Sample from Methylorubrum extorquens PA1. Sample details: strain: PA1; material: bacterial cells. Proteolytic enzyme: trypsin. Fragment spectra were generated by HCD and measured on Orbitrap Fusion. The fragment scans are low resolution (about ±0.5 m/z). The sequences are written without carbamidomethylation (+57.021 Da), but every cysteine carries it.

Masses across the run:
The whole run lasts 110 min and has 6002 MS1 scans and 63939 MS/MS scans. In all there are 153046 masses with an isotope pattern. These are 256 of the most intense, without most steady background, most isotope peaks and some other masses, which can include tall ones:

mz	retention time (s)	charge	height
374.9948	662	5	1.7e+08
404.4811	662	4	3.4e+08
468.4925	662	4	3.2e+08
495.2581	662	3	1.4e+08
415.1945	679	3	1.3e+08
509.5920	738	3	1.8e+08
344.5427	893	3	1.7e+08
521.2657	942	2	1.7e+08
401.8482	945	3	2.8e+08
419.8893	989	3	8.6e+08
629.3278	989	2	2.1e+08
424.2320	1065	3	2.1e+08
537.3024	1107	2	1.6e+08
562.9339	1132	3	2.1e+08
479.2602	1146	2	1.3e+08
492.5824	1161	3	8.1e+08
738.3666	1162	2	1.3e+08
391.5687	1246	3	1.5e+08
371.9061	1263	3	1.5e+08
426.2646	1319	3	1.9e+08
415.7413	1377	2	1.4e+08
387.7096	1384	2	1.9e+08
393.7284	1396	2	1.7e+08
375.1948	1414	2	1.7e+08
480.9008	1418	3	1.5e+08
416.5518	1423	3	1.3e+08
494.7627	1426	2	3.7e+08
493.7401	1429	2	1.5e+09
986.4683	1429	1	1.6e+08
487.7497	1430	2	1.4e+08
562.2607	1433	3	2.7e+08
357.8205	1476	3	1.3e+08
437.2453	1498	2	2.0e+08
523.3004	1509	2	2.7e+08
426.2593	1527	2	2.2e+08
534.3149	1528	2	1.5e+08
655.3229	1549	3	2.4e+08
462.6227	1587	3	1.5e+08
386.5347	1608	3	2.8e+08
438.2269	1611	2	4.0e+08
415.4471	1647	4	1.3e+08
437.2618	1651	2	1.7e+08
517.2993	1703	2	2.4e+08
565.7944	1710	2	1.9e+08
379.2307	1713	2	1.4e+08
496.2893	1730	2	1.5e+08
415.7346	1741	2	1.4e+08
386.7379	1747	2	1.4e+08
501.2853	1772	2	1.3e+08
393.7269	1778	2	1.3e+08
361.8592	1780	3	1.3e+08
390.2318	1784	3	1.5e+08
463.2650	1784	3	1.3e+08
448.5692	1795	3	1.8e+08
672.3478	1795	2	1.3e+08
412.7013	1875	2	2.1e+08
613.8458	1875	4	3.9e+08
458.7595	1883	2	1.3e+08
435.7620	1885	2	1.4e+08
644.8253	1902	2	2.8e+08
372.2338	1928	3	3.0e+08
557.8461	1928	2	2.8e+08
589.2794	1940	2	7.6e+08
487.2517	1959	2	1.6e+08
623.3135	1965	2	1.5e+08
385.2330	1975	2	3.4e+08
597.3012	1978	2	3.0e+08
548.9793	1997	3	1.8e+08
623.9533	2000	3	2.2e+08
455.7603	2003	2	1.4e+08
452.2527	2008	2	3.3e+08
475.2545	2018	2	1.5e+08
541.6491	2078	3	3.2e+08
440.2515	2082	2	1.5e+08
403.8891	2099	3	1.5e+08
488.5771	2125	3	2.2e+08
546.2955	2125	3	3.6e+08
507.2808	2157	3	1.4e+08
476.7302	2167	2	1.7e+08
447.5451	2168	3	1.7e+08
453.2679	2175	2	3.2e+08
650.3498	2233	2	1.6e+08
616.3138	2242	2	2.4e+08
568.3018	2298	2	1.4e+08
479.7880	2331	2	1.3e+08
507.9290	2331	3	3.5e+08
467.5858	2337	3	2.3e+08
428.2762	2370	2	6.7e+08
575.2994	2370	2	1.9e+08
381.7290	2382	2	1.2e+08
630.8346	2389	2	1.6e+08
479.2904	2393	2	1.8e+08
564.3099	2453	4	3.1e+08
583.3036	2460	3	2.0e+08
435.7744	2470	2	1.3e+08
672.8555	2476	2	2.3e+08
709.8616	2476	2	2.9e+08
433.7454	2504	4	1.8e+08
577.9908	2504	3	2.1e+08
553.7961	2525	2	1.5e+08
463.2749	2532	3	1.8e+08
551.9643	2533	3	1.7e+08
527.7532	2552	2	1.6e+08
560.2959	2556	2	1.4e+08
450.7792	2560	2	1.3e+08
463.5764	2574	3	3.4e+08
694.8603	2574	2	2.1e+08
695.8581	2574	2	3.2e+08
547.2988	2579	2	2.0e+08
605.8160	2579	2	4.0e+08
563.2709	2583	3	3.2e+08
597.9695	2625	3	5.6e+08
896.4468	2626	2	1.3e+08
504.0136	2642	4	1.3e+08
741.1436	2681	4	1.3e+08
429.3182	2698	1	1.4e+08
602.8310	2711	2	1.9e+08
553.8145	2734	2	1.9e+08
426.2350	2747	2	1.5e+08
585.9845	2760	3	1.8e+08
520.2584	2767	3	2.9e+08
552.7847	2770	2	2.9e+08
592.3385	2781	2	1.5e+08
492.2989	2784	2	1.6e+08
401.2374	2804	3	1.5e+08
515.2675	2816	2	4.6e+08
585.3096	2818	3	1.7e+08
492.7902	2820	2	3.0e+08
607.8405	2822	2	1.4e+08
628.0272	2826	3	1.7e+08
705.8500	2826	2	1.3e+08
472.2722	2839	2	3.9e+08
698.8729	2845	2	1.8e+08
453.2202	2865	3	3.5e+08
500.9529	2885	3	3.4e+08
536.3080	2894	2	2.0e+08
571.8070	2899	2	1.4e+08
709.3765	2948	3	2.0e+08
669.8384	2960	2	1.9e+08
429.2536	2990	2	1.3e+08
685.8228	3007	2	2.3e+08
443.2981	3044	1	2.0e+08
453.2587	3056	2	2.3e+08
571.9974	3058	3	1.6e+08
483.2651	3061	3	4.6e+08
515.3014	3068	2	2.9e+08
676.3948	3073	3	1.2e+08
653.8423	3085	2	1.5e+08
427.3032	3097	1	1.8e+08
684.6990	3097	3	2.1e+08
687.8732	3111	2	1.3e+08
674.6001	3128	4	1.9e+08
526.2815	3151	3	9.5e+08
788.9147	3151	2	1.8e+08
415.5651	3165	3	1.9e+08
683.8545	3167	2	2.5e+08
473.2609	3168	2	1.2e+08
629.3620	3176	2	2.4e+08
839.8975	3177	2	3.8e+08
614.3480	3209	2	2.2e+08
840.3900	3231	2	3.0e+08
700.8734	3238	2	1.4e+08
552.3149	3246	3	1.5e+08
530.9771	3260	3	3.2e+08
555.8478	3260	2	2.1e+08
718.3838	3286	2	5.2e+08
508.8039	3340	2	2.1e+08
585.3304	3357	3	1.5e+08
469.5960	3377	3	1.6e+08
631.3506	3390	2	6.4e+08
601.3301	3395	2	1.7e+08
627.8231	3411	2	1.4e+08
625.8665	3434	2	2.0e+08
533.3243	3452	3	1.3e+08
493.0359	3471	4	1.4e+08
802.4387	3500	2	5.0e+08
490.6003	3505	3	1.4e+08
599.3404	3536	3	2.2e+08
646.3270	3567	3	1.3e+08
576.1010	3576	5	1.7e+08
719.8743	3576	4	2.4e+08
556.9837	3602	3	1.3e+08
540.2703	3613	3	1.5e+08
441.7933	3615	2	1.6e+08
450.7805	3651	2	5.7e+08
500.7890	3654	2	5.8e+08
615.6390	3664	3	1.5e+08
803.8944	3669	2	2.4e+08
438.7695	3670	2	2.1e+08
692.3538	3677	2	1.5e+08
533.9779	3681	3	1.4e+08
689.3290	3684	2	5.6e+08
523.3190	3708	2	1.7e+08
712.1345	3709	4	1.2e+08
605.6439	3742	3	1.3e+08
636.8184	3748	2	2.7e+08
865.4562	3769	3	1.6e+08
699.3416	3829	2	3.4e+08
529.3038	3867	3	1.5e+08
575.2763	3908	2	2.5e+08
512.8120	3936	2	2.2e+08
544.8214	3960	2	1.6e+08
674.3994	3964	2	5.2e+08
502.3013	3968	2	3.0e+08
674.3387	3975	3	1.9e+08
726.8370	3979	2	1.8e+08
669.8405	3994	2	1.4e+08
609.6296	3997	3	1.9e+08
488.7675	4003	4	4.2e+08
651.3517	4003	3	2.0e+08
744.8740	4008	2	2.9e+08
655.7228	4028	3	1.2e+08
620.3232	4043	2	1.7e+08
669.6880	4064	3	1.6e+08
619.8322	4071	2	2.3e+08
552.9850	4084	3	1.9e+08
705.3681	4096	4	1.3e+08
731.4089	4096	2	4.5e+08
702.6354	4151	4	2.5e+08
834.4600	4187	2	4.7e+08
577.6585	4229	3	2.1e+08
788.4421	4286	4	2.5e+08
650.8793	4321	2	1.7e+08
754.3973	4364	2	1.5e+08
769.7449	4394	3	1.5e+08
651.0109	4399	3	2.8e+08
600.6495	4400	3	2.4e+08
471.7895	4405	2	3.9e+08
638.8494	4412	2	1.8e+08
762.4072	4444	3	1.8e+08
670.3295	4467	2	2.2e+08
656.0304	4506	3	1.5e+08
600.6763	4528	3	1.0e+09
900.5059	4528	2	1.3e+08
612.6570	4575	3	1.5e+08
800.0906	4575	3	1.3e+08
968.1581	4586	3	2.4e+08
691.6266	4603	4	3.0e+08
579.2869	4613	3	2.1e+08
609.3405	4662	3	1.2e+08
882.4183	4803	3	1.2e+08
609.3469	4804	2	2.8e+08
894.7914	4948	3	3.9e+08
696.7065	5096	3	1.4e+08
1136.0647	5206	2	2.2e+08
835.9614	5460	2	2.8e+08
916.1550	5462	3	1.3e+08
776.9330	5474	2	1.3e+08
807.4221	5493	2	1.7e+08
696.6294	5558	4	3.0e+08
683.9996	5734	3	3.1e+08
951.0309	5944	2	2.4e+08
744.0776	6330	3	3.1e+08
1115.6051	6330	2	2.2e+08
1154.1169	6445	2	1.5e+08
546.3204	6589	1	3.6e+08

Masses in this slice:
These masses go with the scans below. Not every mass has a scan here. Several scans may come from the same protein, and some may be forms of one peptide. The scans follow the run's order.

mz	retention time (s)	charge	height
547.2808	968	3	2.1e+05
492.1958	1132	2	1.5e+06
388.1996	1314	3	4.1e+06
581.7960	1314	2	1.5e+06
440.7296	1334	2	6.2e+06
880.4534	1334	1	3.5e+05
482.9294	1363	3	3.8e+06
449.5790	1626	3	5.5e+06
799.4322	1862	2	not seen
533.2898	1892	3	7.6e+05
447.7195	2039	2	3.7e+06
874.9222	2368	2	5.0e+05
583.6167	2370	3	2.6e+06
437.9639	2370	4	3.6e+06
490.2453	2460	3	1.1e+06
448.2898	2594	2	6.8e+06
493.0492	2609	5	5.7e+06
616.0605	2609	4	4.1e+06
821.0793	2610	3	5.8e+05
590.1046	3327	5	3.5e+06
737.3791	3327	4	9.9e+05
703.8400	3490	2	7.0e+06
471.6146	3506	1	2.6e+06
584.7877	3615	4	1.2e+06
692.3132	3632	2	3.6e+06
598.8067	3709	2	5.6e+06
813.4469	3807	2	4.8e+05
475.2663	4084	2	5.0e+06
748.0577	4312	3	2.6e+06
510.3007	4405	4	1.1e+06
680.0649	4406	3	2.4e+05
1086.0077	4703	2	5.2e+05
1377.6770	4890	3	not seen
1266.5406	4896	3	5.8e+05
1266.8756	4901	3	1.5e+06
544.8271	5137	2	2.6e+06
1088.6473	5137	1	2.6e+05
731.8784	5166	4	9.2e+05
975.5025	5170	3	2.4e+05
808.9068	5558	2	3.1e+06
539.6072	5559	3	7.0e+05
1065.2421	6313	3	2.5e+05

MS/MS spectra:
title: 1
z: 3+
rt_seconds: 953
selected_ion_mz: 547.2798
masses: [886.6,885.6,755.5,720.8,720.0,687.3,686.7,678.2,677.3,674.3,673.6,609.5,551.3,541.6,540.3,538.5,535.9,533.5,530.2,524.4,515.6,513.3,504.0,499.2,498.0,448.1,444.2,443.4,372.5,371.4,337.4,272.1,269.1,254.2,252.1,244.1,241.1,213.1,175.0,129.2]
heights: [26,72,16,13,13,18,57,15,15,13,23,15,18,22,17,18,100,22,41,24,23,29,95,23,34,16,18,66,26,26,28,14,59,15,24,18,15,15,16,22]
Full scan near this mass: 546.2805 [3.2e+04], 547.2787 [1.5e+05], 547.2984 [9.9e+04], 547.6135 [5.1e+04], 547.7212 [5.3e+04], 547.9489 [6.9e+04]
Peptide candidates:
1) MHGTLSQPDSSKPVR (prob. 0.99)
Protein: ABC3 transporter permease C-terminal domain-containing protein (Mchl_2544, B7L2A1, Methylorubrum extorquens)
Peak annotations:
175.0	y1
371.4	y3
673.6	y6
337.4	y6^2
885.6	y8
443.4	y8^2
551.3	y10^2
686.7	y13^2
504.0	y14^3
269.1	b2
540.3	b5
755.5	b7
241.1	a2
541.6	precursor-18^3
886.6	y8 isotope

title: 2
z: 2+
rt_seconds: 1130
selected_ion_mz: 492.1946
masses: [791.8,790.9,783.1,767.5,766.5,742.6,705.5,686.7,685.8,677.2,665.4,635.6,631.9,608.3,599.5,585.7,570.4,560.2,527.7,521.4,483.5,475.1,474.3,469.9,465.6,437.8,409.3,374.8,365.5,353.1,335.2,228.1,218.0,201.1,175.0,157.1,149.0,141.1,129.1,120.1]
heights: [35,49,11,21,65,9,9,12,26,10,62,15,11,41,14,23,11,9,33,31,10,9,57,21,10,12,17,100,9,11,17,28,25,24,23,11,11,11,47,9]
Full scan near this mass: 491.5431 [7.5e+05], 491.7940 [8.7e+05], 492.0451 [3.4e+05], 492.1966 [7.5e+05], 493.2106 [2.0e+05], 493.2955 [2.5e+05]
Peptide candidates:
1) GCTGSWCR (prob. 0.99)
Protein: SH3b domain-containing protein (KEC54_02025, A0A1P8QL16, Methylorubrum extorquens)
Peak annotations:
175.0	y1
335.2	y2
521.4	y3
608.3	y4
665.4	y5
766.5	y6
218.0	b2
157.1	y1-18
483.5	precursor-18^2
767.5	y6 isotope

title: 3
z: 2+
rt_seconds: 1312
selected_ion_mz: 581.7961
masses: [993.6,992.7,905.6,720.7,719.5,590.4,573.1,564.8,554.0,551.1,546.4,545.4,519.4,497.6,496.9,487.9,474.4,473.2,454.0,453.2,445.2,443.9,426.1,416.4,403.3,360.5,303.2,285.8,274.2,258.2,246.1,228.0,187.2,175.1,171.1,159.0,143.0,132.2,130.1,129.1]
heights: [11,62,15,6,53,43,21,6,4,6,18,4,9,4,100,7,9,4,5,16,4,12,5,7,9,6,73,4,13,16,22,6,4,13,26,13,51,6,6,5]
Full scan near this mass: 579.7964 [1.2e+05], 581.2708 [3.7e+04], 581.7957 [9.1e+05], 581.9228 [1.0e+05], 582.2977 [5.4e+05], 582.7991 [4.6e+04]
Peptide candidates:
1) AVSWEATDKR (prob. 0.99)
Protein: Oxidoreductase alpha (Molybdopterin) subunit (Mchl_2381, B7KZJ4, Methylorubrum extorquens)
Peak annotations:
175.1	y1
303.2	y2
519.4	y4
590.4	y5
719.5	y6
360.5	y6^2
905.6	y7
453.2	y7^2
992.7	y8
496.9	y8^2
546.4	y9^2
171.1	b2
258.2	b3
487.9	y8-18^2
426.1	b4-18
143.0	a2
416.4	a4
545.4	a5
573.1	precursor-18^2
159.0	Imm-W
720.7	y6 isotope
993.6	y8 isotope

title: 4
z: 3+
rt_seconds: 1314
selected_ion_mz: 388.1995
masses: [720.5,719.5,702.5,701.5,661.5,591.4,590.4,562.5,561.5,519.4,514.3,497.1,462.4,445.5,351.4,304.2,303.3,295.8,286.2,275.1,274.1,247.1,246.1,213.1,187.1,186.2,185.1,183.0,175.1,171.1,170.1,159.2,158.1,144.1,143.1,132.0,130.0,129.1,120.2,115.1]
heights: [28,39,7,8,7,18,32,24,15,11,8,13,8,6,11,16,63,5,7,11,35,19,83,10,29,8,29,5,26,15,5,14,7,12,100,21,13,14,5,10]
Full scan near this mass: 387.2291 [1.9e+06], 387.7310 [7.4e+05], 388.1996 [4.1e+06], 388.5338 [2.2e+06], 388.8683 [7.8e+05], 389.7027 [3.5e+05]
Same neutral mass as scan 3, at another charge and at about the same time. The peaks in common include that scan's b2, y1, y2, y4, y5, y6 and y8^2.
Peptide candidates:
1) AVSWEATDKR (prob. 0.99)
Protein: Oxidoreductase alpha (Molybdopterin) subunit (Mchl_2381, B7KZJ4, Methylorubrum extorquens)
Peak annotations:
175.1	y1
303.3	y2
519.4	y4
590.4	y5
295.8	y5^2
719.5	y6
497.1	y8^2
171.1	b2
158.1	y1-17
286.2	y2-17
351.4	y6-18^2
143.1	a2
159.2	Imm-W

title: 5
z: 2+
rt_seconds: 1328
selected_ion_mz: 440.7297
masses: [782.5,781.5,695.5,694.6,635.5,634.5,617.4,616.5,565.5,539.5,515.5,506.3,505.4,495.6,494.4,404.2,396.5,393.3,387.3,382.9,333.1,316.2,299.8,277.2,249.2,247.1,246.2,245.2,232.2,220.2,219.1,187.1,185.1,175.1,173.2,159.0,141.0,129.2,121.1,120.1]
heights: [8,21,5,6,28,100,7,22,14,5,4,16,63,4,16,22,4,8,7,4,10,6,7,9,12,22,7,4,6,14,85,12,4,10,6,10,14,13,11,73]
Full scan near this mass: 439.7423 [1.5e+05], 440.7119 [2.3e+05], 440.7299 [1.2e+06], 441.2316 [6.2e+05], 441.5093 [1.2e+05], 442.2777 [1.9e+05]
Peptide candidates:
1) VFETATGR (prob. 0.99)
Protein: Oxidoreductase alpha (Molybdopterin) subunit (Mchl_2381, B7KZJ4, Methylorubrum extorquens)
Peak annotations:
175.1	y1
232.2	y2
333.1	y3
404.2	y4
505.4	y5
634.5	y6
781.5	y7
247.1	b2
316.2	y3-17
387.3	y4-17
219.1	a2
120.1	Imm-F
506.3	y5 isotope
635.5	y6 isotope
782.5	y7 isotope

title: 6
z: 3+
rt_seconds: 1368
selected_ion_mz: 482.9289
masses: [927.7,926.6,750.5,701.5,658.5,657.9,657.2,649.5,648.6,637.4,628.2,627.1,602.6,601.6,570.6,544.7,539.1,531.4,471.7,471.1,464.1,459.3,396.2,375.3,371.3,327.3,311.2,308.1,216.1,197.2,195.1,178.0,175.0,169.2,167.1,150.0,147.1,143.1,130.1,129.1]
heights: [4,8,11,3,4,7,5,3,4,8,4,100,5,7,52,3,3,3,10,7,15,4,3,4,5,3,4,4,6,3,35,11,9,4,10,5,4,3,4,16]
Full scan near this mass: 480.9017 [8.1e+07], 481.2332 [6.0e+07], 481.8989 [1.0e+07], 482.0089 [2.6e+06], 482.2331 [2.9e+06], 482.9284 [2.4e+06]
Peptide candidates:
1) GHIGRPGAGLCPVR (prob. 0.99)
Protein: Oxidoreductase alpha (Molybdopterin) subunit (Mchl_2381, B7KZJ4, Methylorubrum extorquens)
Peak annotations:
175.0	y1
371.3	y3
531.4	y4
701.5	y6
926.6	y9
570.6	y11^2
627.1	y12^2
195.1	b2
308.1	b3
167.1	a2
464.1	y9^2 or y13^3
927.7	y9 isotope

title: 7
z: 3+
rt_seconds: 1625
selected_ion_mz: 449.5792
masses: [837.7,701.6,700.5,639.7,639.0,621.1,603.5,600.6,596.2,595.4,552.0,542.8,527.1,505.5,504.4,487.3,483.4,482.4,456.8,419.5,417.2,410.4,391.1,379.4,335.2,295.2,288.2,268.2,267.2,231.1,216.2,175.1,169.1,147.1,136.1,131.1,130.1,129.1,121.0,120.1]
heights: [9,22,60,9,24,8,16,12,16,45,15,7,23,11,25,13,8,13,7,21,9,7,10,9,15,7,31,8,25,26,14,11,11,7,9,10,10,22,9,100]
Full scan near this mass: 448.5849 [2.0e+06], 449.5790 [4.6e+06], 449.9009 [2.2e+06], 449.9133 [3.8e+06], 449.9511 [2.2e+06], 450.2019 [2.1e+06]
Peptide candidates:
1) FFSKHPVSELR (prob. 0.99)
Protein: Oxidoreductase alpha (Molybdopterin) subunit (Mchl_2381, B7KZJ4, Methylorubrum extorquens)
Peak annotations:
175.1	y1
288.2	y2
417.2	y3
504.4	y4
603.5	y5
700.5	y6
837.7	y7
419.5	y7^2
527.1	y9^2
600.6	y10^2
295.2	b2
487.3	y4-17
410.4	y7-18^2
456.8	b8-18^2
267.2	a2
120.1	Imm-F
505.5	y4 isotope
701.6	y6 isotope

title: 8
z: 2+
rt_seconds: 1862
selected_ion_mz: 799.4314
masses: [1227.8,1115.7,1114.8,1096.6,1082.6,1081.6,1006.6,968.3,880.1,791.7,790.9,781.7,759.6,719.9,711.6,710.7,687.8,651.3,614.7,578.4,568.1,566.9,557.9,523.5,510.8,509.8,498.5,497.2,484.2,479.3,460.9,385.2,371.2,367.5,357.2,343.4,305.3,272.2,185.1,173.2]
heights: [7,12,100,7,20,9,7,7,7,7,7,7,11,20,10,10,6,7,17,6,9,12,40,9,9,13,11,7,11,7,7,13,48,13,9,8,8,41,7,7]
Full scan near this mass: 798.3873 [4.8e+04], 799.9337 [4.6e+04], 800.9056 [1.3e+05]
Peptide candidates:
1) TAVVIPPSGERADSAK (prob. 0.90)
Protein: SH3b domain-containing protein (KEC54_02025, A0A1P8QL16, Methylorubrum extorquens)
Peak annotations:
305.3	y3
460.9	y9^2
509.8	y10^2
1114.8	y11
557.9	y11^2
1227.8	y12
614.7	y12^2
173.2	b2
272.2	b3
371.2	b4
484.2	b5
1096.6	y11-18
343.4	a4
1115.7	y11 isotope

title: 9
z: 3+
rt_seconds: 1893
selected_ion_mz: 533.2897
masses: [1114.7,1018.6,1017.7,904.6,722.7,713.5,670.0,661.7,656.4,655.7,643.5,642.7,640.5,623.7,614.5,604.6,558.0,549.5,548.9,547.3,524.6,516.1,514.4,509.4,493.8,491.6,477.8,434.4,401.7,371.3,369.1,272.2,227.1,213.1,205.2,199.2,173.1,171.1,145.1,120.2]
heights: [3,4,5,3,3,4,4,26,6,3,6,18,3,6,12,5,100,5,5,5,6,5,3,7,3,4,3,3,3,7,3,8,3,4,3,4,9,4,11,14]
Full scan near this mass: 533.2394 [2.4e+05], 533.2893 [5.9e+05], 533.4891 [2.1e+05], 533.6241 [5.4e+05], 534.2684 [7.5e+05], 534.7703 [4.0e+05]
Same neutral mass as scan 8, at another charge. The peaks in common include that scan's b2, b3, b4, y10^2, y11, y11^2 and y12^2.
Peptide candidates:
1) TAVVIPPSGERADSAK (prob. 0.90)
Protein: SH3b domain-containing protein (KEC54_02025, A0A1P8QL16, Methylorubrum extorquens)
Peak annotations:
1017.7	y10
509.4	y10^2
1114.7	y11
558.0	y11^2
614.5	y12^2
713.5	y14^2
173.1	b2
272.2	b3
371.3	b4
548.9	y11-18^2
145.1	a2
1018.6	y10 isotope

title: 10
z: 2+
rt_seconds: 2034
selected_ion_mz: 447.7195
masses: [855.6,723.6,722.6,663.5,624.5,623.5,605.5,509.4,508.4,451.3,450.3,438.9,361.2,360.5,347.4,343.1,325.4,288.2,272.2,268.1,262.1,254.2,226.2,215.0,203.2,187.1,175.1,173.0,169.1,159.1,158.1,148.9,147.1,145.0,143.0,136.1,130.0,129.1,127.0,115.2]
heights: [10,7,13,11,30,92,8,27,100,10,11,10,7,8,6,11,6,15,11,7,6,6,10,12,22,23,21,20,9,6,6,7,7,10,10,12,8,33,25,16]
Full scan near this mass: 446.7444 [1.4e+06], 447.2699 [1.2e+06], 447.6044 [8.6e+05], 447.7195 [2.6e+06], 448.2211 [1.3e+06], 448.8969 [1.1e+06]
Peptide candidates:
1) GDVDGYIR (prob. 0.99)
Protein: SH3b domain-containing protein (KEC54_02025, A0A1P8QL16, Methylorubrum extorquens)
Peak annotations:
175.1	y1
288.2	y2
508.4	y4
623.5	y5
722.6	y6
173.0	b2
272.2	b3
158.1	y1-17
254.2	b3-18
145.0	a2
438.9	precursor-18^2
136.1	Imm-Y
509.4	y4 isotope
624.5	y5 isotope
723.6	y6 isotope

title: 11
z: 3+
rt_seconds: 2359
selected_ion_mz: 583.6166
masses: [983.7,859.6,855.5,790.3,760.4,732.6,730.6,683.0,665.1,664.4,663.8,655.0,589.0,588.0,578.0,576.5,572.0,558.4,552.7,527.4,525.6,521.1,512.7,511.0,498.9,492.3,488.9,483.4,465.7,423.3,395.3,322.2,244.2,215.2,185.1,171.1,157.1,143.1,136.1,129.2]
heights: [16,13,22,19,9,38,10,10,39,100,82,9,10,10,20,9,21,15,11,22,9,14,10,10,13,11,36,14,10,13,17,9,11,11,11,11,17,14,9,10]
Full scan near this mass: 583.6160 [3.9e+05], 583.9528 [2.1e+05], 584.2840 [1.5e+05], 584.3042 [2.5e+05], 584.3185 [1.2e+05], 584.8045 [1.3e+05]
Peptide candidates:
1) GLDHPDRVEFYTSGR (prob. 0.90)
Protein: Oxidoreductase alpha (Molybdopterin) subunit (Mchl_2381, B7KZJ4, Methylorubrum extorquens)
Peak annotations:
730.6	y6
859.6	y7
663.8	y11^2
732.6	y12^2
488.9	y12^3
790.3	y13^2
527.4	y13^3
171.1	b2
423.3	b4
215.2	y2-17
143.1	a2
395.3	a4
492.3	a5
578.0	precursor-18^3
136.1	Imm-Y

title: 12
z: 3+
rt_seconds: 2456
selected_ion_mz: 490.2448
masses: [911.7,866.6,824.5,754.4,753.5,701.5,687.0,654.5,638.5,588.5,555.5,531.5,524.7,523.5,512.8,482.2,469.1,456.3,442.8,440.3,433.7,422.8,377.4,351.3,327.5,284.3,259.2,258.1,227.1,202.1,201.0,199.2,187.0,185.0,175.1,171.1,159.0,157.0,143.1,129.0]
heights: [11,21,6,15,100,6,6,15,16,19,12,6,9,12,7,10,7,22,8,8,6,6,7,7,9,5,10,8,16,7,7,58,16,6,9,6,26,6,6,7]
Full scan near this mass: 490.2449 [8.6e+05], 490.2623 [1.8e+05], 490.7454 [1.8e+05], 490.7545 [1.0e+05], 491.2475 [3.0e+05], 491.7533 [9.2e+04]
Peptide candidates:
1) DANSGISAVVDAHGR (prob. 0.99)
Protein: Apolipoprotein N-acyltransferase (lnt, A0A2N9AP66, Methylorubrum extorquens)
Peak annotations:
175.1	y1
440.3	y4
555.5	y5
654.5	y6
753.5	y7
377.4	y7^2
824.5	y8
911.7	y9
456.3	y9^2
512.8	y10^2
187.0	b2
351.3	y3-18
284.3	b3-17
159.0	a2
754.4	y7 isotope

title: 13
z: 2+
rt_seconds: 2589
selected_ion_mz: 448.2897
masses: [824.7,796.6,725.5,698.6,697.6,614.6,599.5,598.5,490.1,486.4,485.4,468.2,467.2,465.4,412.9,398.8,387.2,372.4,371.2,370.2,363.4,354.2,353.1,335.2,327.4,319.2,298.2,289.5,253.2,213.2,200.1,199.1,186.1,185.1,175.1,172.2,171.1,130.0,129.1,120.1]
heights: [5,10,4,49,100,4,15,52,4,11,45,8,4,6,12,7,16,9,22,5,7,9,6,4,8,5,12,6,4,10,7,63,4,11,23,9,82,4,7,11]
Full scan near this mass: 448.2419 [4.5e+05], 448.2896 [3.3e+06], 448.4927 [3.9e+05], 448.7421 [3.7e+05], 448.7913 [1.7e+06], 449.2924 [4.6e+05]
Peptide candidates:
1) VVVLNPVR (prob. 0.99)
Protein: Oxidoreductase alpha (Molybdopterin) subunit (Mchl_2381, B7KZJ4, Methylorubrum extorquens)
Peak annotations:
175.1	y1
371.2	y3
485.4	y4
598.5	y5
697.6	y6
796.6	y7
398.8	y7^2
199.1	b2
298.2	b3
354.2	y3-17
468.2	y4-17
171.1	a2
486.4	y4 isotope
599.5	y5 isotope
698.6	y6 isotope

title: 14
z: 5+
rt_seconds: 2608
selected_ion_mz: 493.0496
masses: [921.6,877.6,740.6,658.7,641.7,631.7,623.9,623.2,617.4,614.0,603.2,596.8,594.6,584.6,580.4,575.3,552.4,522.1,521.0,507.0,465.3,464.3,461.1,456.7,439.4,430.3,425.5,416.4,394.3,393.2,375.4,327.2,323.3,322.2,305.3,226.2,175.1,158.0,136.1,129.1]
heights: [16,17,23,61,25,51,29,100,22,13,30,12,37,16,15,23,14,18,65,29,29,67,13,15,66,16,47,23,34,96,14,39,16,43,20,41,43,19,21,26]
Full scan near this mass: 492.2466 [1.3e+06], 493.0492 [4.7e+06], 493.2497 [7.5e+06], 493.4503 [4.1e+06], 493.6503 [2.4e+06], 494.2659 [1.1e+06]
Peptide candidates:
1) GASRPIASHYFQPKPGGDMAAFR (prob. 0.99)
Protein: Oxidoreductase alpha (Molybdopterin) subunit (Mchl_2381, B7KZJ4, Methylorubrum extorquens)
Peak annotations:
175.1	y1
322.2	y2
393.2	y3
464.3	y4
129.1	b2
327.2	b7^2
877.6	b9
521.0	b10^2
594.6	b11^2
658.7	b12^2
623.2	b18^3
158.0	y1-17
439.4	b9^2 or b12^3
136.1	Imm-Y
394.3	y3 isotope

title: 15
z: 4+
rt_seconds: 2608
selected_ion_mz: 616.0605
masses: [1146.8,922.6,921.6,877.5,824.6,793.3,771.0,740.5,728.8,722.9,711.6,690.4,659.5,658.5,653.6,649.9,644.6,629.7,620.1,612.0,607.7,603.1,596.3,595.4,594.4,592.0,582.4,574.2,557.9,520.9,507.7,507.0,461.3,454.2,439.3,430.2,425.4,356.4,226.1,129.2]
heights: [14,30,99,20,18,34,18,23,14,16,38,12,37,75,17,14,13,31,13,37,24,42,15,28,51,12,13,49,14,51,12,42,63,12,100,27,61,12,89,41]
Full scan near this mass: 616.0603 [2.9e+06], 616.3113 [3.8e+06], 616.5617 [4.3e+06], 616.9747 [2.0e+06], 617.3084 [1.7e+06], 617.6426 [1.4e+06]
The same neutral mass as scan 14, at another charge and at about the same time. Shared peaks include that scan's b2, b9, b10^2, b11^2 and b12^2.
Peptide candidates:
1) GASRPIASHYFQPKPGGDMAAFR (prob. 0.99)
Protein: Oxidoreductase alpha (Molybdopterin) subunit (Mchl_2381, B7KZJ4, Methylorubrum extorquens)
Peak annotations:
595.4	y5
824.6	y8
921.6	y9
461.3	y9^2
1146.8	y11
574.2	y11^2
711.6	y13^2
793.3	y14^2
129.2	b2
582.4	b6
653.6	b7
740.5	b8
877.5	b9
520.9	b10^2
594.4	b11^2
658.5	b12^2
771.0	b14^2
439.3	b9^2 or b12^3
612.0	precursor-18^4
596.3	y5 isotope
922.6	y9 isotope

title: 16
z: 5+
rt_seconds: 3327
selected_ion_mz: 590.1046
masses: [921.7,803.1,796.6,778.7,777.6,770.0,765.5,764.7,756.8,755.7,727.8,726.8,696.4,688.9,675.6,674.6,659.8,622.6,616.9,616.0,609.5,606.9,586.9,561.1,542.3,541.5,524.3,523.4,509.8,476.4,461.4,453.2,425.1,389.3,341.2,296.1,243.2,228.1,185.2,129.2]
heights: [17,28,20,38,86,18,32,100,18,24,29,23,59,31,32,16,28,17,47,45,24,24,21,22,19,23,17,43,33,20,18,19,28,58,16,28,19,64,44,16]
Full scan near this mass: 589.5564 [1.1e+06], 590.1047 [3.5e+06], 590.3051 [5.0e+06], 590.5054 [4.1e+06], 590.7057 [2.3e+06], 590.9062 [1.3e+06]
Peptide candidates:
1) VQIVTVEDSMSMVHGSGGINKPASPHLR (prob. 0.99)
Protein: Oxidoreductase alpha (Molybdopterin) subunit (Mchl_2381, B7KZJ4, Methylorubrum extorquens)
Peak annotations:
609.5	y5
777.6	y7
389.3	y7^2
764.7	y15^2
616.0	y18^3
659.8	y19^3
726.8	y21^3
803.1	y23^3
228.1	b2
541.5	b5
755.7	y15-18^2
523.4	b5-18
622.6	b6-18
341.2	b3 or y6^2
770.0	y22^3 or b14-18^2
524.3	b5-18 isotope
778.7	y7 isotope

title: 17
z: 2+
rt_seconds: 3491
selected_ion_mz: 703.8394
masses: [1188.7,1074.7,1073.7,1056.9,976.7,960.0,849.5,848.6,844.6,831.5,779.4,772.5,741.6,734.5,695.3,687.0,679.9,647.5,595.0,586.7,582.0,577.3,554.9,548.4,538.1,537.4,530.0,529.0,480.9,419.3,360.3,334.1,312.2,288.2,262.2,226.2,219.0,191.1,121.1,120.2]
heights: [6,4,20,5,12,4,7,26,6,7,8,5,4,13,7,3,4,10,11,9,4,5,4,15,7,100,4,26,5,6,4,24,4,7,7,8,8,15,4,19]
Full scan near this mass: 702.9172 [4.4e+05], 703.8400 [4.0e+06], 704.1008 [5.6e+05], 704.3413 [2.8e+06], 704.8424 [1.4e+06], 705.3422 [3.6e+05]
Peptide candidates:
1) FADPQNSVEMLR (prob. 0.99)
Protein: Oxidoreductase alpha (Molybdopterin) subunit (Mchl_2381, B7KZJ4, Methylorubrum extorquens)
Peak annotations:
288.2	y2
419.3	y3
548.4	y4
647.5	y5
734.5	y6
848.6	y7
976.7	y8
1073.7	y9
537.4	y9^2
1188.7	y10
595.0	y10^2
219.0	b2
334.1	b3
191.1	a2
849.5	y7 isotope
1074.7	y9 isotope

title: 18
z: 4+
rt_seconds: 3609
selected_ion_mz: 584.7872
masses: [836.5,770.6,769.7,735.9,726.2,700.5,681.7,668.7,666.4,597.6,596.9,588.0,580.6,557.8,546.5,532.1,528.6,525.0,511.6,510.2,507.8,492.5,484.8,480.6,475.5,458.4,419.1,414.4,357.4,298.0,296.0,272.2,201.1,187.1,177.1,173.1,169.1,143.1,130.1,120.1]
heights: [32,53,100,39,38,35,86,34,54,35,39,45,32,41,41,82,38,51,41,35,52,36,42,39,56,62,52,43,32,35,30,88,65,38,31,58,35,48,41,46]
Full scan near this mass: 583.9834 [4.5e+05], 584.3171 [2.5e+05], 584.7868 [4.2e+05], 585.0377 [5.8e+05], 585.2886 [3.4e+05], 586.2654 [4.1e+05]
Peptide candidates: none found

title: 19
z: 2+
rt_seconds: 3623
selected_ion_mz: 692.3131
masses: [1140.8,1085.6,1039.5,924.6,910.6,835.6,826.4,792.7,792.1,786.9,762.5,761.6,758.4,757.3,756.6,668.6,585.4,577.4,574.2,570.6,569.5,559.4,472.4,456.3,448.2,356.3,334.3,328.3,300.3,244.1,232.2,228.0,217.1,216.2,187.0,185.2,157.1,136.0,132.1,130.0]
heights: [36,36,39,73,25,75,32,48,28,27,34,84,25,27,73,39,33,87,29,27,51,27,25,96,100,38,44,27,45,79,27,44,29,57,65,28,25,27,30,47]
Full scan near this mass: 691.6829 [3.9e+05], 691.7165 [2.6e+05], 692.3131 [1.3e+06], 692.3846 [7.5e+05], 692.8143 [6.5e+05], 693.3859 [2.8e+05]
Peptide candidates:
1) GWTDYALESEGR (prob. 0.99)
Protein: Oxidoreductase alpha (Molybdopterin) subunit (Mchl_2381, B7KZJ4, Methylorubrum extorquens)
Peak annotations:
232.2	y2
448.2	y4
577.4	y5
761.6	y7
924.6	y8
1039.5	y9
1140.8	y10
244.1	b2
157.1	y1-18
559.4	y5-18
328.3	b3-17
216.2	a2
136.0	Imm-Y
762.5	y7 isotope

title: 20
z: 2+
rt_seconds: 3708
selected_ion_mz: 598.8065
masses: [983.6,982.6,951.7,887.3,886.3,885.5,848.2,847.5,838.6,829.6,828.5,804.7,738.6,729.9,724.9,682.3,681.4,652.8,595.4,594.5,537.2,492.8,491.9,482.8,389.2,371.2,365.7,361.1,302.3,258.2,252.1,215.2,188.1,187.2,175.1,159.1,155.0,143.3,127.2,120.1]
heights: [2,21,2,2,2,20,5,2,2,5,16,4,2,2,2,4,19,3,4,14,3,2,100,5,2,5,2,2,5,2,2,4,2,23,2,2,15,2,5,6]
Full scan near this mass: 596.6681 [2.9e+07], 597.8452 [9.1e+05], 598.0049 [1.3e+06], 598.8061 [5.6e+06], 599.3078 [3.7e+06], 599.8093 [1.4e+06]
Peptide candidates:
1) TIPGFSGFNTR (prob. 0.99)
Protein: Oxidoreductase alpha (Molybdopterin) subunit (Mchl_2381, B7KZJ4, Methylorubrum extorquens)
Peak annotations:
537.2	y4
594.5	y5
681.4	y6
828.5	y7
885.5	y8
982.6	y9
491.9	y9^2
215.2	b2
258.2	y2-18
482.8	y9-18^2
187.2	a2
120.1	Imm-F
595.4	y5 isotope
682.3	y6 isotope
829.6	y7 isotope
983.6	y9 isotope

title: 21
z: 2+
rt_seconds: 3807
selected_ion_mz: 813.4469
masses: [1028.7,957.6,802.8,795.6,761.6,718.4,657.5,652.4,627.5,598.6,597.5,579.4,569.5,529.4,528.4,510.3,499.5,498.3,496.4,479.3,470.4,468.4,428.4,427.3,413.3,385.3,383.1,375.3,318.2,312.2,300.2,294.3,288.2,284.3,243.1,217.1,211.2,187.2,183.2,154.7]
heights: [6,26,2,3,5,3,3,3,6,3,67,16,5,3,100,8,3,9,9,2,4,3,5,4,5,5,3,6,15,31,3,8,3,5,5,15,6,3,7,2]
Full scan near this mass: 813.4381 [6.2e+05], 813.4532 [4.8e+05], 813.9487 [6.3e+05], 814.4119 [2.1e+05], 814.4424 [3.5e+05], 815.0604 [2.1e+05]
Peptide candidates:
1) AVLEGQAPVSEVASLR (prob. 0.99)
Protein: ABC3 transporter permease C-terminal domain-containing protein (Mchl_2544, B7L2A1, Methylorubrum extorquens)
Peak annotations:
288.2	y2
375.3	y3
761.6	y7
957.6	y9
1028.7	y10
284.3	b3
413.3	b4
470.4	b5
428.4	y4-18
528.4	y5-17
657.5	y6-17
652.4	b7-17
385.3	a4
529.4	y5-17 isotope

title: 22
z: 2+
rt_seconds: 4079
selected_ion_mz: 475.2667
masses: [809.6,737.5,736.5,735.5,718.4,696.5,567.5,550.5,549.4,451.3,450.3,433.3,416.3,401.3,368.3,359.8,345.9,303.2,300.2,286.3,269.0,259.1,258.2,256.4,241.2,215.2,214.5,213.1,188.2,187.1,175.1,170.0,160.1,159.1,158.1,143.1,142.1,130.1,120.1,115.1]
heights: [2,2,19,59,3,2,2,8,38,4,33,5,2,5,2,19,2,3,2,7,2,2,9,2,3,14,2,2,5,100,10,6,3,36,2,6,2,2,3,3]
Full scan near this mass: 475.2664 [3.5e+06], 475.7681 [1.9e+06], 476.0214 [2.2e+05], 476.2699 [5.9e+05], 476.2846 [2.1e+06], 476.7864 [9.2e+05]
Peptide candidates:
1) TLWVFQR (prob. 0.99)
Protein: SH3b domain-containing protein (KEC54_02025, A0A1P8QL16, Methylorubrum extorquens)
Peak annotations:
175.1	y1
303.2	y2
450.3	y3
549.4	y4
735.5	y5
215.2	b2
401.3	b3
286.3	y2-17
433.3	y3-17
718.4	y5-17
187.1	a2
120.1	Imm-F
159.1	Imm-W
451.3	y3 isotope
550.5	y4 isotope
736.5	y5 isotope

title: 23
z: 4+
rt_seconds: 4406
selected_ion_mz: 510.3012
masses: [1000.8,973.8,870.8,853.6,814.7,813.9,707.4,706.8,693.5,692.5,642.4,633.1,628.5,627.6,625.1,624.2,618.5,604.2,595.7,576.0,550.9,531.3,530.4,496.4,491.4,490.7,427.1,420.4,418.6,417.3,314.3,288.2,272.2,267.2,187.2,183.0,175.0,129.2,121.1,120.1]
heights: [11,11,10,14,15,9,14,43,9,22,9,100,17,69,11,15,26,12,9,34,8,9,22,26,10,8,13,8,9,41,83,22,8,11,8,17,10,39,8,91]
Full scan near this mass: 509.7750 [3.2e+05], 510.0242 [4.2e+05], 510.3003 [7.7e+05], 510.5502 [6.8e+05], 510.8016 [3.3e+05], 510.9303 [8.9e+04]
Peptide candidates:
1) LGLKPGDRVTLGGFPIEIR (prob. 0.99)
Protein: ABC3 transporter permease C-terminal domain-containing protein (Mchl_2544, B7L2A1, Methylorubrum extorquens)
Peak annotations:
175.0	y1
288.2	y2
417.3	y3
530.4	y4
627.6	y5
314.3	y5^2
813.9	y15^2
576.0	b11^2
633.1	b13^2
706.8	b14^2
491.4	b5-18
595.7	b12-18^2
120.1	Imm-F
531.3	y4 isotope
628.5	y5 isotope

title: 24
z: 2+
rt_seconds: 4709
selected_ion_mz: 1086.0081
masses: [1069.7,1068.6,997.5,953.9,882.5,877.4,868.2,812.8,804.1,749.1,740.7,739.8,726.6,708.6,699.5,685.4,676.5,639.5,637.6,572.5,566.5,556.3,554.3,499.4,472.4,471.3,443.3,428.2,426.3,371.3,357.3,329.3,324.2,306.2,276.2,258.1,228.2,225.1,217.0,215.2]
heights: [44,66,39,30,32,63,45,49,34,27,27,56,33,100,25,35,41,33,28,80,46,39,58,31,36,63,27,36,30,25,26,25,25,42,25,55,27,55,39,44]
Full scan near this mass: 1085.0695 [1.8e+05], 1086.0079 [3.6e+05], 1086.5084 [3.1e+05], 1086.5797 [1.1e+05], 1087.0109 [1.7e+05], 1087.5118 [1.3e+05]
Peptide candidates:
1) HSVFTPAAADAPCAVQELTDA (prob. 0.99)
Protein: L-aspartate oxidase (TK0001_3162, A0A2N9AQX8, Methylorubrum extorquens)
Peak annotations:
306.2	y3
225.1	b2
324.2	b3
471.3	b4
572.5	b5
882.5	b9
997.5	b10
499.4	b10^2
1068.6	b11
554.3	b5-18
443.3	a4
1069.7	b11 isotope

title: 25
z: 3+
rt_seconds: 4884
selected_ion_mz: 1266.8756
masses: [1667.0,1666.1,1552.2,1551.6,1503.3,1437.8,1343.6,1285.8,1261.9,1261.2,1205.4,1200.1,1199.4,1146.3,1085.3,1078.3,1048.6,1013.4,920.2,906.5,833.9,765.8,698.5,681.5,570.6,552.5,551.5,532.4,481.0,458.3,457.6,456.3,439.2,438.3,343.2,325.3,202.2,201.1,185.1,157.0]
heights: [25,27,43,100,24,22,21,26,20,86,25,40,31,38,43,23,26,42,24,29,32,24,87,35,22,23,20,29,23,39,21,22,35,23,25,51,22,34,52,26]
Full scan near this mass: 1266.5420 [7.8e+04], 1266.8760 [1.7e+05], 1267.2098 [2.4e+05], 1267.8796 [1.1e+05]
Peptide candidates:
1) ALLSANQPDGFDCPGCAWGDPAHGSSFEFCEN(+0.98)GVK (prob. 0.60)
Protein: Oxidoreductase alpha (Molybdopterin) subunit (Mchl_2381, B7KZJ4, Methylorubrum extorquens), if the peptide is right
Peak annotations:
833.9	y15^2
920.2	y17^2
1048.6	y19^2
1205.4	y22^2
1285.8	y23^2
1551.6	y28^2
185.1	b2
456.3	b5
570.6	b6
698.5	b7
438.3	b5-18
552.5	b6-18
681.5	y12^2 or b7-17
1261.2	precursor-18^3

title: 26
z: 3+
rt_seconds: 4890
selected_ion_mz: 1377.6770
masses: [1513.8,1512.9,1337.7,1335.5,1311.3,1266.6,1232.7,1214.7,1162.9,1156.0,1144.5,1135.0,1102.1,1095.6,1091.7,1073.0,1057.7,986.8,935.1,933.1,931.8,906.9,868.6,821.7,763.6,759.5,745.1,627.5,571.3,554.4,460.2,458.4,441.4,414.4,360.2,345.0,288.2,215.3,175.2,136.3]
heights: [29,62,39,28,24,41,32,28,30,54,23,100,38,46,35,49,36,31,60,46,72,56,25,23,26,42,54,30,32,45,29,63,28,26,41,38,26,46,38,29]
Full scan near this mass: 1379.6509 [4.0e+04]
Peptide candidates: no peptide assigned

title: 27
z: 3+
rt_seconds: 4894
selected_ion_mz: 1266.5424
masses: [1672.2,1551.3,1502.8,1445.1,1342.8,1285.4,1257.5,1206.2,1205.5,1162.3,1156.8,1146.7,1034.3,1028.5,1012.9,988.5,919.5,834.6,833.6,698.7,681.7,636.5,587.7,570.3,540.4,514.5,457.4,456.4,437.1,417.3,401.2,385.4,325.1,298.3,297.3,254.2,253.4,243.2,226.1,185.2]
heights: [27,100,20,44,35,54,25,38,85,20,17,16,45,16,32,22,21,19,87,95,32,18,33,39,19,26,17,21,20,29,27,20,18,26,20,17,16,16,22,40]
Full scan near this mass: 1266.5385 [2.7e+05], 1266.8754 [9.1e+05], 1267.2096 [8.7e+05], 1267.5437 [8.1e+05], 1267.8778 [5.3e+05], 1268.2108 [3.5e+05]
Peptide candidates:
1) ALLSANQPDGFDCPGCAWGDPAHGSSFEFCENGVK (prob. 0.90)
Protein: Oxidoreductase alpha (Molybdopterin) subunit (Mchl_2381, B7KZJ4, Methylorubrum extorquens)
Peak annotations:
417.3	y4
833.6	y15^2
919.5	y17^2
1012.9	y18^2
1156.8	y21^2
1285.4	y23^2
1342.8	y24^2
1445.1	y26^2
1034.3	y28^3
185.2	b2
298.3	b3
385.4	b4
456.4	b5
570.3	b6
698.7	b7

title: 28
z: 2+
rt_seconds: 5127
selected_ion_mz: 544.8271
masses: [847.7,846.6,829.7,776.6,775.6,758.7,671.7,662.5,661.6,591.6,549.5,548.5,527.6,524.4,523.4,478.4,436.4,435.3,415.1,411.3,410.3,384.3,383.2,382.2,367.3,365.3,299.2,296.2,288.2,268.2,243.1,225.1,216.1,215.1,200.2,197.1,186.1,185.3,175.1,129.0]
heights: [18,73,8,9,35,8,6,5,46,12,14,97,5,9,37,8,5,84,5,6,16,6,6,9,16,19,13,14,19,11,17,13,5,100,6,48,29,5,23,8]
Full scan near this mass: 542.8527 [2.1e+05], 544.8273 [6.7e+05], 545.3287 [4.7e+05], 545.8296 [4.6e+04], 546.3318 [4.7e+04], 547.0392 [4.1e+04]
Peptide candidates:
1) EIANLLFLR (prob. 0.99)
Protein: Oxidoreductase alpha (Molybdopterin) subunit (Mchl_2381, B7KZJ4, Methylorubrum extorquens)
Peak annotations:
175.1	y1
288.2	y2
435.3	y3
548.5	y4
661.6	y5
775.6	y6
846.6	y7
243.1	b2
225.1	b2-18
296.2	b3-18
410.3	b4-18
523.4	b5-18
215.1	a2
436.4	y3 isotope
524.4	b5-18 isotope
549.5	y4 isotope
662.5	y5 isotope
776.6	y6 isotope
847.7	y7 isotope

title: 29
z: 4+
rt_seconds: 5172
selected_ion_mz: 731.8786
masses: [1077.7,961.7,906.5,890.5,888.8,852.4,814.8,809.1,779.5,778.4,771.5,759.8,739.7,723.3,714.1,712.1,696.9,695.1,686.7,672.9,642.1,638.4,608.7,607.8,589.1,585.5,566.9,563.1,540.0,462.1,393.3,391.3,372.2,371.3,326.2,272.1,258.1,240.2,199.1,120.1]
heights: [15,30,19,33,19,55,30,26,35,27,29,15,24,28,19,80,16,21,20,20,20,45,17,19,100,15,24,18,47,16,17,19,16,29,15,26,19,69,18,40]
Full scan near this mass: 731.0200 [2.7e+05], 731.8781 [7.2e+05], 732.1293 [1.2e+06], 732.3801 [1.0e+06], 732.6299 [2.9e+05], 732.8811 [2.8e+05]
Peptide candidates:
1) GTVLLEDFEKADAIFVVGQNPGTNHPR (prob. 0.90)
Protein: Oxidoreductase alpha (Molybdopterin) subunit (Mchl_2381, B7KZJ4, Methylorubrum extorquens)
Peak annotations:
272.1	y2
778.4	y7
589.1	y11^2
638.4	y12^2
712.1	y13^2
771.5	y21^3
814.8	y22^3
852.4	y23^3
258.1	b3
371.3	b4
566.9	b10^2
391.3	y3-18
240.2	b3-18
120.1	Imm-F

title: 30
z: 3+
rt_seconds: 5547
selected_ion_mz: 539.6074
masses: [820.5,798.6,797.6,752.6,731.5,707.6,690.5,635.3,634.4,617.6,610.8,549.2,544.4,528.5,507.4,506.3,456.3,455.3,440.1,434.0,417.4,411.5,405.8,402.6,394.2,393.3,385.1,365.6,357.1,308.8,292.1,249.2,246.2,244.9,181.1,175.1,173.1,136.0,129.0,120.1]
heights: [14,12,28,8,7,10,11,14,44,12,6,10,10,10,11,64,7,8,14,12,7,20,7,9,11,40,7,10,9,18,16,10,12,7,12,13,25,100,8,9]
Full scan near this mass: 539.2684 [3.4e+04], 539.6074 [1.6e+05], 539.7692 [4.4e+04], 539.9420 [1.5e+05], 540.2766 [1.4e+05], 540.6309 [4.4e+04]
Peptide candidates:
1) ASNEAAYLYQLFAR (prob. 0.99)
Protein: Oxidoreductase alpha (Molybdopterin) subunit (Mchl_2381, B7KZJ4, Methylorubrum extorquens)
Peak annotations:
175.1	y1
246.2	y2
393.3	y3
506.3	y4
634.4	y5
797.6	y6
544.4	b6
820.5	b8
385.1	b4-17
455.3	b5-18
120.1	Imm-F
136.0	Imm-Y
394.2	y3 isotope
507.4	y4 isotope
635.3	y5 isotope
798.6	y6 isotope

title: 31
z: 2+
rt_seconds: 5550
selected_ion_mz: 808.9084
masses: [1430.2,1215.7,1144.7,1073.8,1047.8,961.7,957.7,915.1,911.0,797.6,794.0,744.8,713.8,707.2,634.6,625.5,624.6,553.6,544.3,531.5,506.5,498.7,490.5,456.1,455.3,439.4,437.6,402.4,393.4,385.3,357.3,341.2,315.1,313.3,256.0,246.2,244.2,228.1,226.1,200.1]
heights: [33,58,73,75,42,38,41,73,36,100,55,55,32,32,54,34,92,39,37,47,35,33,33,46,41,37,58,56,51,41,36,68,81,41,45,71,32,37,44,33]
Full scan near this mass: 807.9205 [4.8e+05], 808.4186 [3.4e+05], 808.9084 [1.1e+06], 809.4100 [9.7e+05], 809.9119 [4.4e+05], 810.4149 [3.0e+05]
Same neutral mass as scan 30, in a different charge state and at about the same time. Recurring here: scan 30's b6, y2, y3, y4, y5 and y6.
Peptide candidates:
1) ASNEAAYLYQLFAR (prob. 0.99)
Protein: Oxidoreductase alpha (Molybdopterin) subunit (Mchl_2381, B7KZJ4, Methylorubrum extorquens)
Peak annotations:
246.2	y2
393.4	y3
506.5	y4
634.6	y5
797.6	y6
456.1	y7^2
1073.8	y8
1144.7	y9
1215.7	y10
402.4	b4
544.3	b6
385.3	b4-17
455.3	b5-18

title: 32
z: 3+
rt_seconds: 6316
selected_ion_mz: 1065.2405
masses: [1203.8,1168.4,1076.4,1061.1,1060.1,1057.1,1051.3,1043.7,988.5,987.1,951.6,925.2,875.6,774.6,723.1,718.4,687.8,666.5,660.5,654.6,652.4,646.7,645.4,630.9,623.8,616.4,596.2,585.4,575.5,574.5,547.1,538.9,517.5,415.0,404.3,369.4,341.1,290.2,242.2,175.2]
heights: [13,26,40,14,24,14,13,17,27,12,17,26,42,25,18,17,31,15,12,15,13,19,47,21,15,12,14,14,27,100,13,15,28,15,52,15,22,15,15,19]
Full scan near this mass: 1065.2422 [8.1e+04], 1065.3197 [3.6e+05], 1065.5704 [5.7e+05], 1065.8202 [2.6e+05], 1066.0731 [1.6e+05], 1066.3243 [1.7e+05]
Peptide candidates: unassigned

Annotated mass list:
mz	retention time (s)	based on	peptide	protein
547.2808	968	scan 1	MHGTLSQPDSSKPVR	ABC3 transporter permease C-terminal domain-containing protein (B7L2A1)
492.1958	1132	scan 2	GCTGSWCR	SH3b domain-containing protein (A0A1P8QL16)
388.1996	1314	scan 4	AVSWEATDKR	Oxidoreductase alpha (Molybdopterin) subunit (B7KZJ4)
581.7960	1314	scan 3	AVSWEATDKR	Oxidoreductase alpha (Molybdopterin) subunit (B7KZJ4)
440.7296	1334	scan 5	VFETATGR	Oxidoreductase alpha (Molybdopterin) subunit (B7KZJ4)
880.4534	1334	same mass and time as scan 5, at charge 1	VFETATGR	Oxidoreductase alpha (Molybdopterin) subunit (B7KZJ4)
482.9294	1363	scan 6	GHIGRPGAGLCPVR	Oxidoreductase alpha (Molybdopterin) subunit (B7KZJ4)
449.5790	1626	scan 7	FFSKHPVSELR	Oxidoreductase alpha (Molybdopterin) subunit (B7KZJ4)
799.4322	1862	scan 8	TAVVIPPSGERADSAK	SH3b domain-containing protein (A0A1P8QL16)
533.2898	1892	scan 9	TAVVIPPSGERADSAK	SH3b domain-containing protein (A0A1P8QL16)
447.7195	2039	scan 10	GDVDGYIR	SH3b domain-containing protein (A0A1P8QL16)
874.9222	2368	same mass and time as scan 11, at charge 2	GLDHPDRVEFYTSGR	Oxidoreductase alpha (Molybdopterin) subunit (B7KZJ4)
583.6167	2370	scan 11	GLDHPDRVEFYTSGR	Oxidoreductase alpha (Molybdopterin) subunit (B7KZJ4)
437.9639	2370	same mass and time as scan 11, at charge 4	GLDHPDRVEFYTSGR	Oxidoreductase alpha (Molybdopterin) subunit (B7KZJ4)
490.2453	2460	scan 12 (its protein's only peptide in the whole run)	DANSGISAVVDAHGR	lnt (rests on one peptide)
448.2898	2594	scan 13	VVVLNPVR	Oxidoreductase alpha (Molybdopterin) subunit (B7KZJ4)
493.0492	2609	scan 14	GASRPIASHYFQPKPGGDMAAFR	Oxidoreductase alpha (Molybdopterin) subunit (B7KZJ4)
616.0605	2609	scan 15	GASRPIASHYFQPKPGGDMAAFR	Oxidoreductase alpha (Molybdopterin) subunit (B7KZJ4)
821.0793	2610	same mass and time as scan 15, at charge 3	GASRPIASHYFQPKPGGDMAAFR	Oxidoreductase alpha (Molybdopterin) subunit (B7KZJ4)
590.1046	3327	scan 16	VQIVTVEDSMSMVHGSGGINKPASPHLR	Oxidoreductase alpha (Molybdopterin) subunit (B7KZJ4)
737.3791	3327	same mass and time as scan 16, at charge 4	VQIVTVEDSMSMVHGSGGINKPASPHLR	Oxidoreductase alpha (Molybdopterin) subunit (B7KZJ4)
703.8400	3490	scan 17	FADPQNSVEMLR	Oxidoreductase alpha (Molybdopterin) subunit (B7KZJ4)
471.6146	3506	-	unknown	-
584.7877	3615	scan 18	unknown	-
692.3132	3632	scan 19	GWTDYALESEGR	Oxidoreductase alpha (Molybdopterin) subunit (B7KZJ4)
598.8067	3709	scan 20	TIPGFSGFNTR	Oxidoreductase alpha (Molybdopterin) subunit (B7KZJ4)
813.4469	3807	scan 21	AVLEGQAPVSEVASLR	ABC3 transporter permease C-terminal domain-containing protein (B7L2A1)
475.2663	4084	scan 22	TLWVFQR	SH3b domain-containing protein (A0A1P8QL16)
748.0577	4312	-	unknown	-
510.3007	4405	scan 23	LGLKPGDRVTLGGFPIEIR	ABC3 transporter permease C-terminal domain-containing protein (B7L2A1)
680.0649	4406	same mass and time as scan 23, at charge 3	LGLKPGDRVTLGGFPIEIR	ABC3 transporter permease C-terminal domain-containing protein (B7L2A1)
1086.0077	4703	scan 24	HSVFTPAAADAPCAVQELTDA	L-aspartate oxidase (A0A2N9AQX8)
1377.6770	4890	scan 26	unknown	-
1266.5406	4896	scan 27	ALLSANQPDGFDCPGCAWGDPAHGSSFEFCENGVK	Oxidoreductase alpha (Molybdopterin) subunit (B7KZJ4)
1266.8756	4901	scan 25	ALLSANQPDGFDCPGCAWGDPAHGSSFEFCEN(+0.98)GVK (uncertain)	Oxidoreductase alpha (Molybdopterin) subunit (B7KZJ4), if the peptide is right
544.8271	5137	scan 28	EIANLLFLR	Oxidoreductase alpha (Molybdopterin) subunit (B7KZJ4)
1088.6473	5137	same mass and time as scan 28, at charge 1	EIANLLFLR	Oxidoreductase alpha (Molybdopterin) subunit (B7KZJ4)
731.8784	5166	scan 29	GTVLLEDFEKADAIFVVGQNPGTNHPR	Oxidoreductase alpha (Molybdopterin) subunit (B7KZJ4)
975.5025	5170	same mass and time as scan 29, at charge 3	GTVLLEDFEKADAIFVVGQNPGTNHPR	Oxidoreductase alpha (Molybdopterin) subunit (B7KZJ4)
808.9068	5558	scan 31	ASNEAAYLYQLFAR	Oxidoreductase alpha (Molybdopterin) subunit (B7KZJ4)
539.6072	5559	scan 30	ASNEAAYLYQLFAR	Oxidoreductase alpha (Molybdopterin) subunit (B7KZJ4)
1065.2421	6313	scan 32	unknown	-

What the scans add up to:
- Scans 1, 21 and 23: 3 peptides of ABC3 transporter permease C-terminal domain-containing protein (Mchl_2544, B7L2A1, Methylorubrum extorquens). These scans cover residues 1-15, 92-107 and 166-184 of its 860 residues.
- Scans 2, 8, 9, 10 and 22: 4 peptides of SH3b domain-containing protein (KEC54_02025, A0A1P8QL16, Methylorubrum extorquens). These scans cover residues 72-78, 115-130, 159-166 and 176-183 of its 197 residues.
- Scans 3, 4, 5, 6, 7, 11, 13, 14, 15, 16, 17, 19, 20, 27, 28, 29, 30 and 31: 15 peptides of Oxidoreductase alpha (Molybdopterin) subunit (Mchl_2381, B7KZJ4, Methylorubrum extorquens). These scans cover residues 39-83, 88-110, 142-170, 201-227, 242-249, 256-290, 383-405, 525-552, 590-600 and 617-624 of its 772 residues. Scan 25 may belong here too.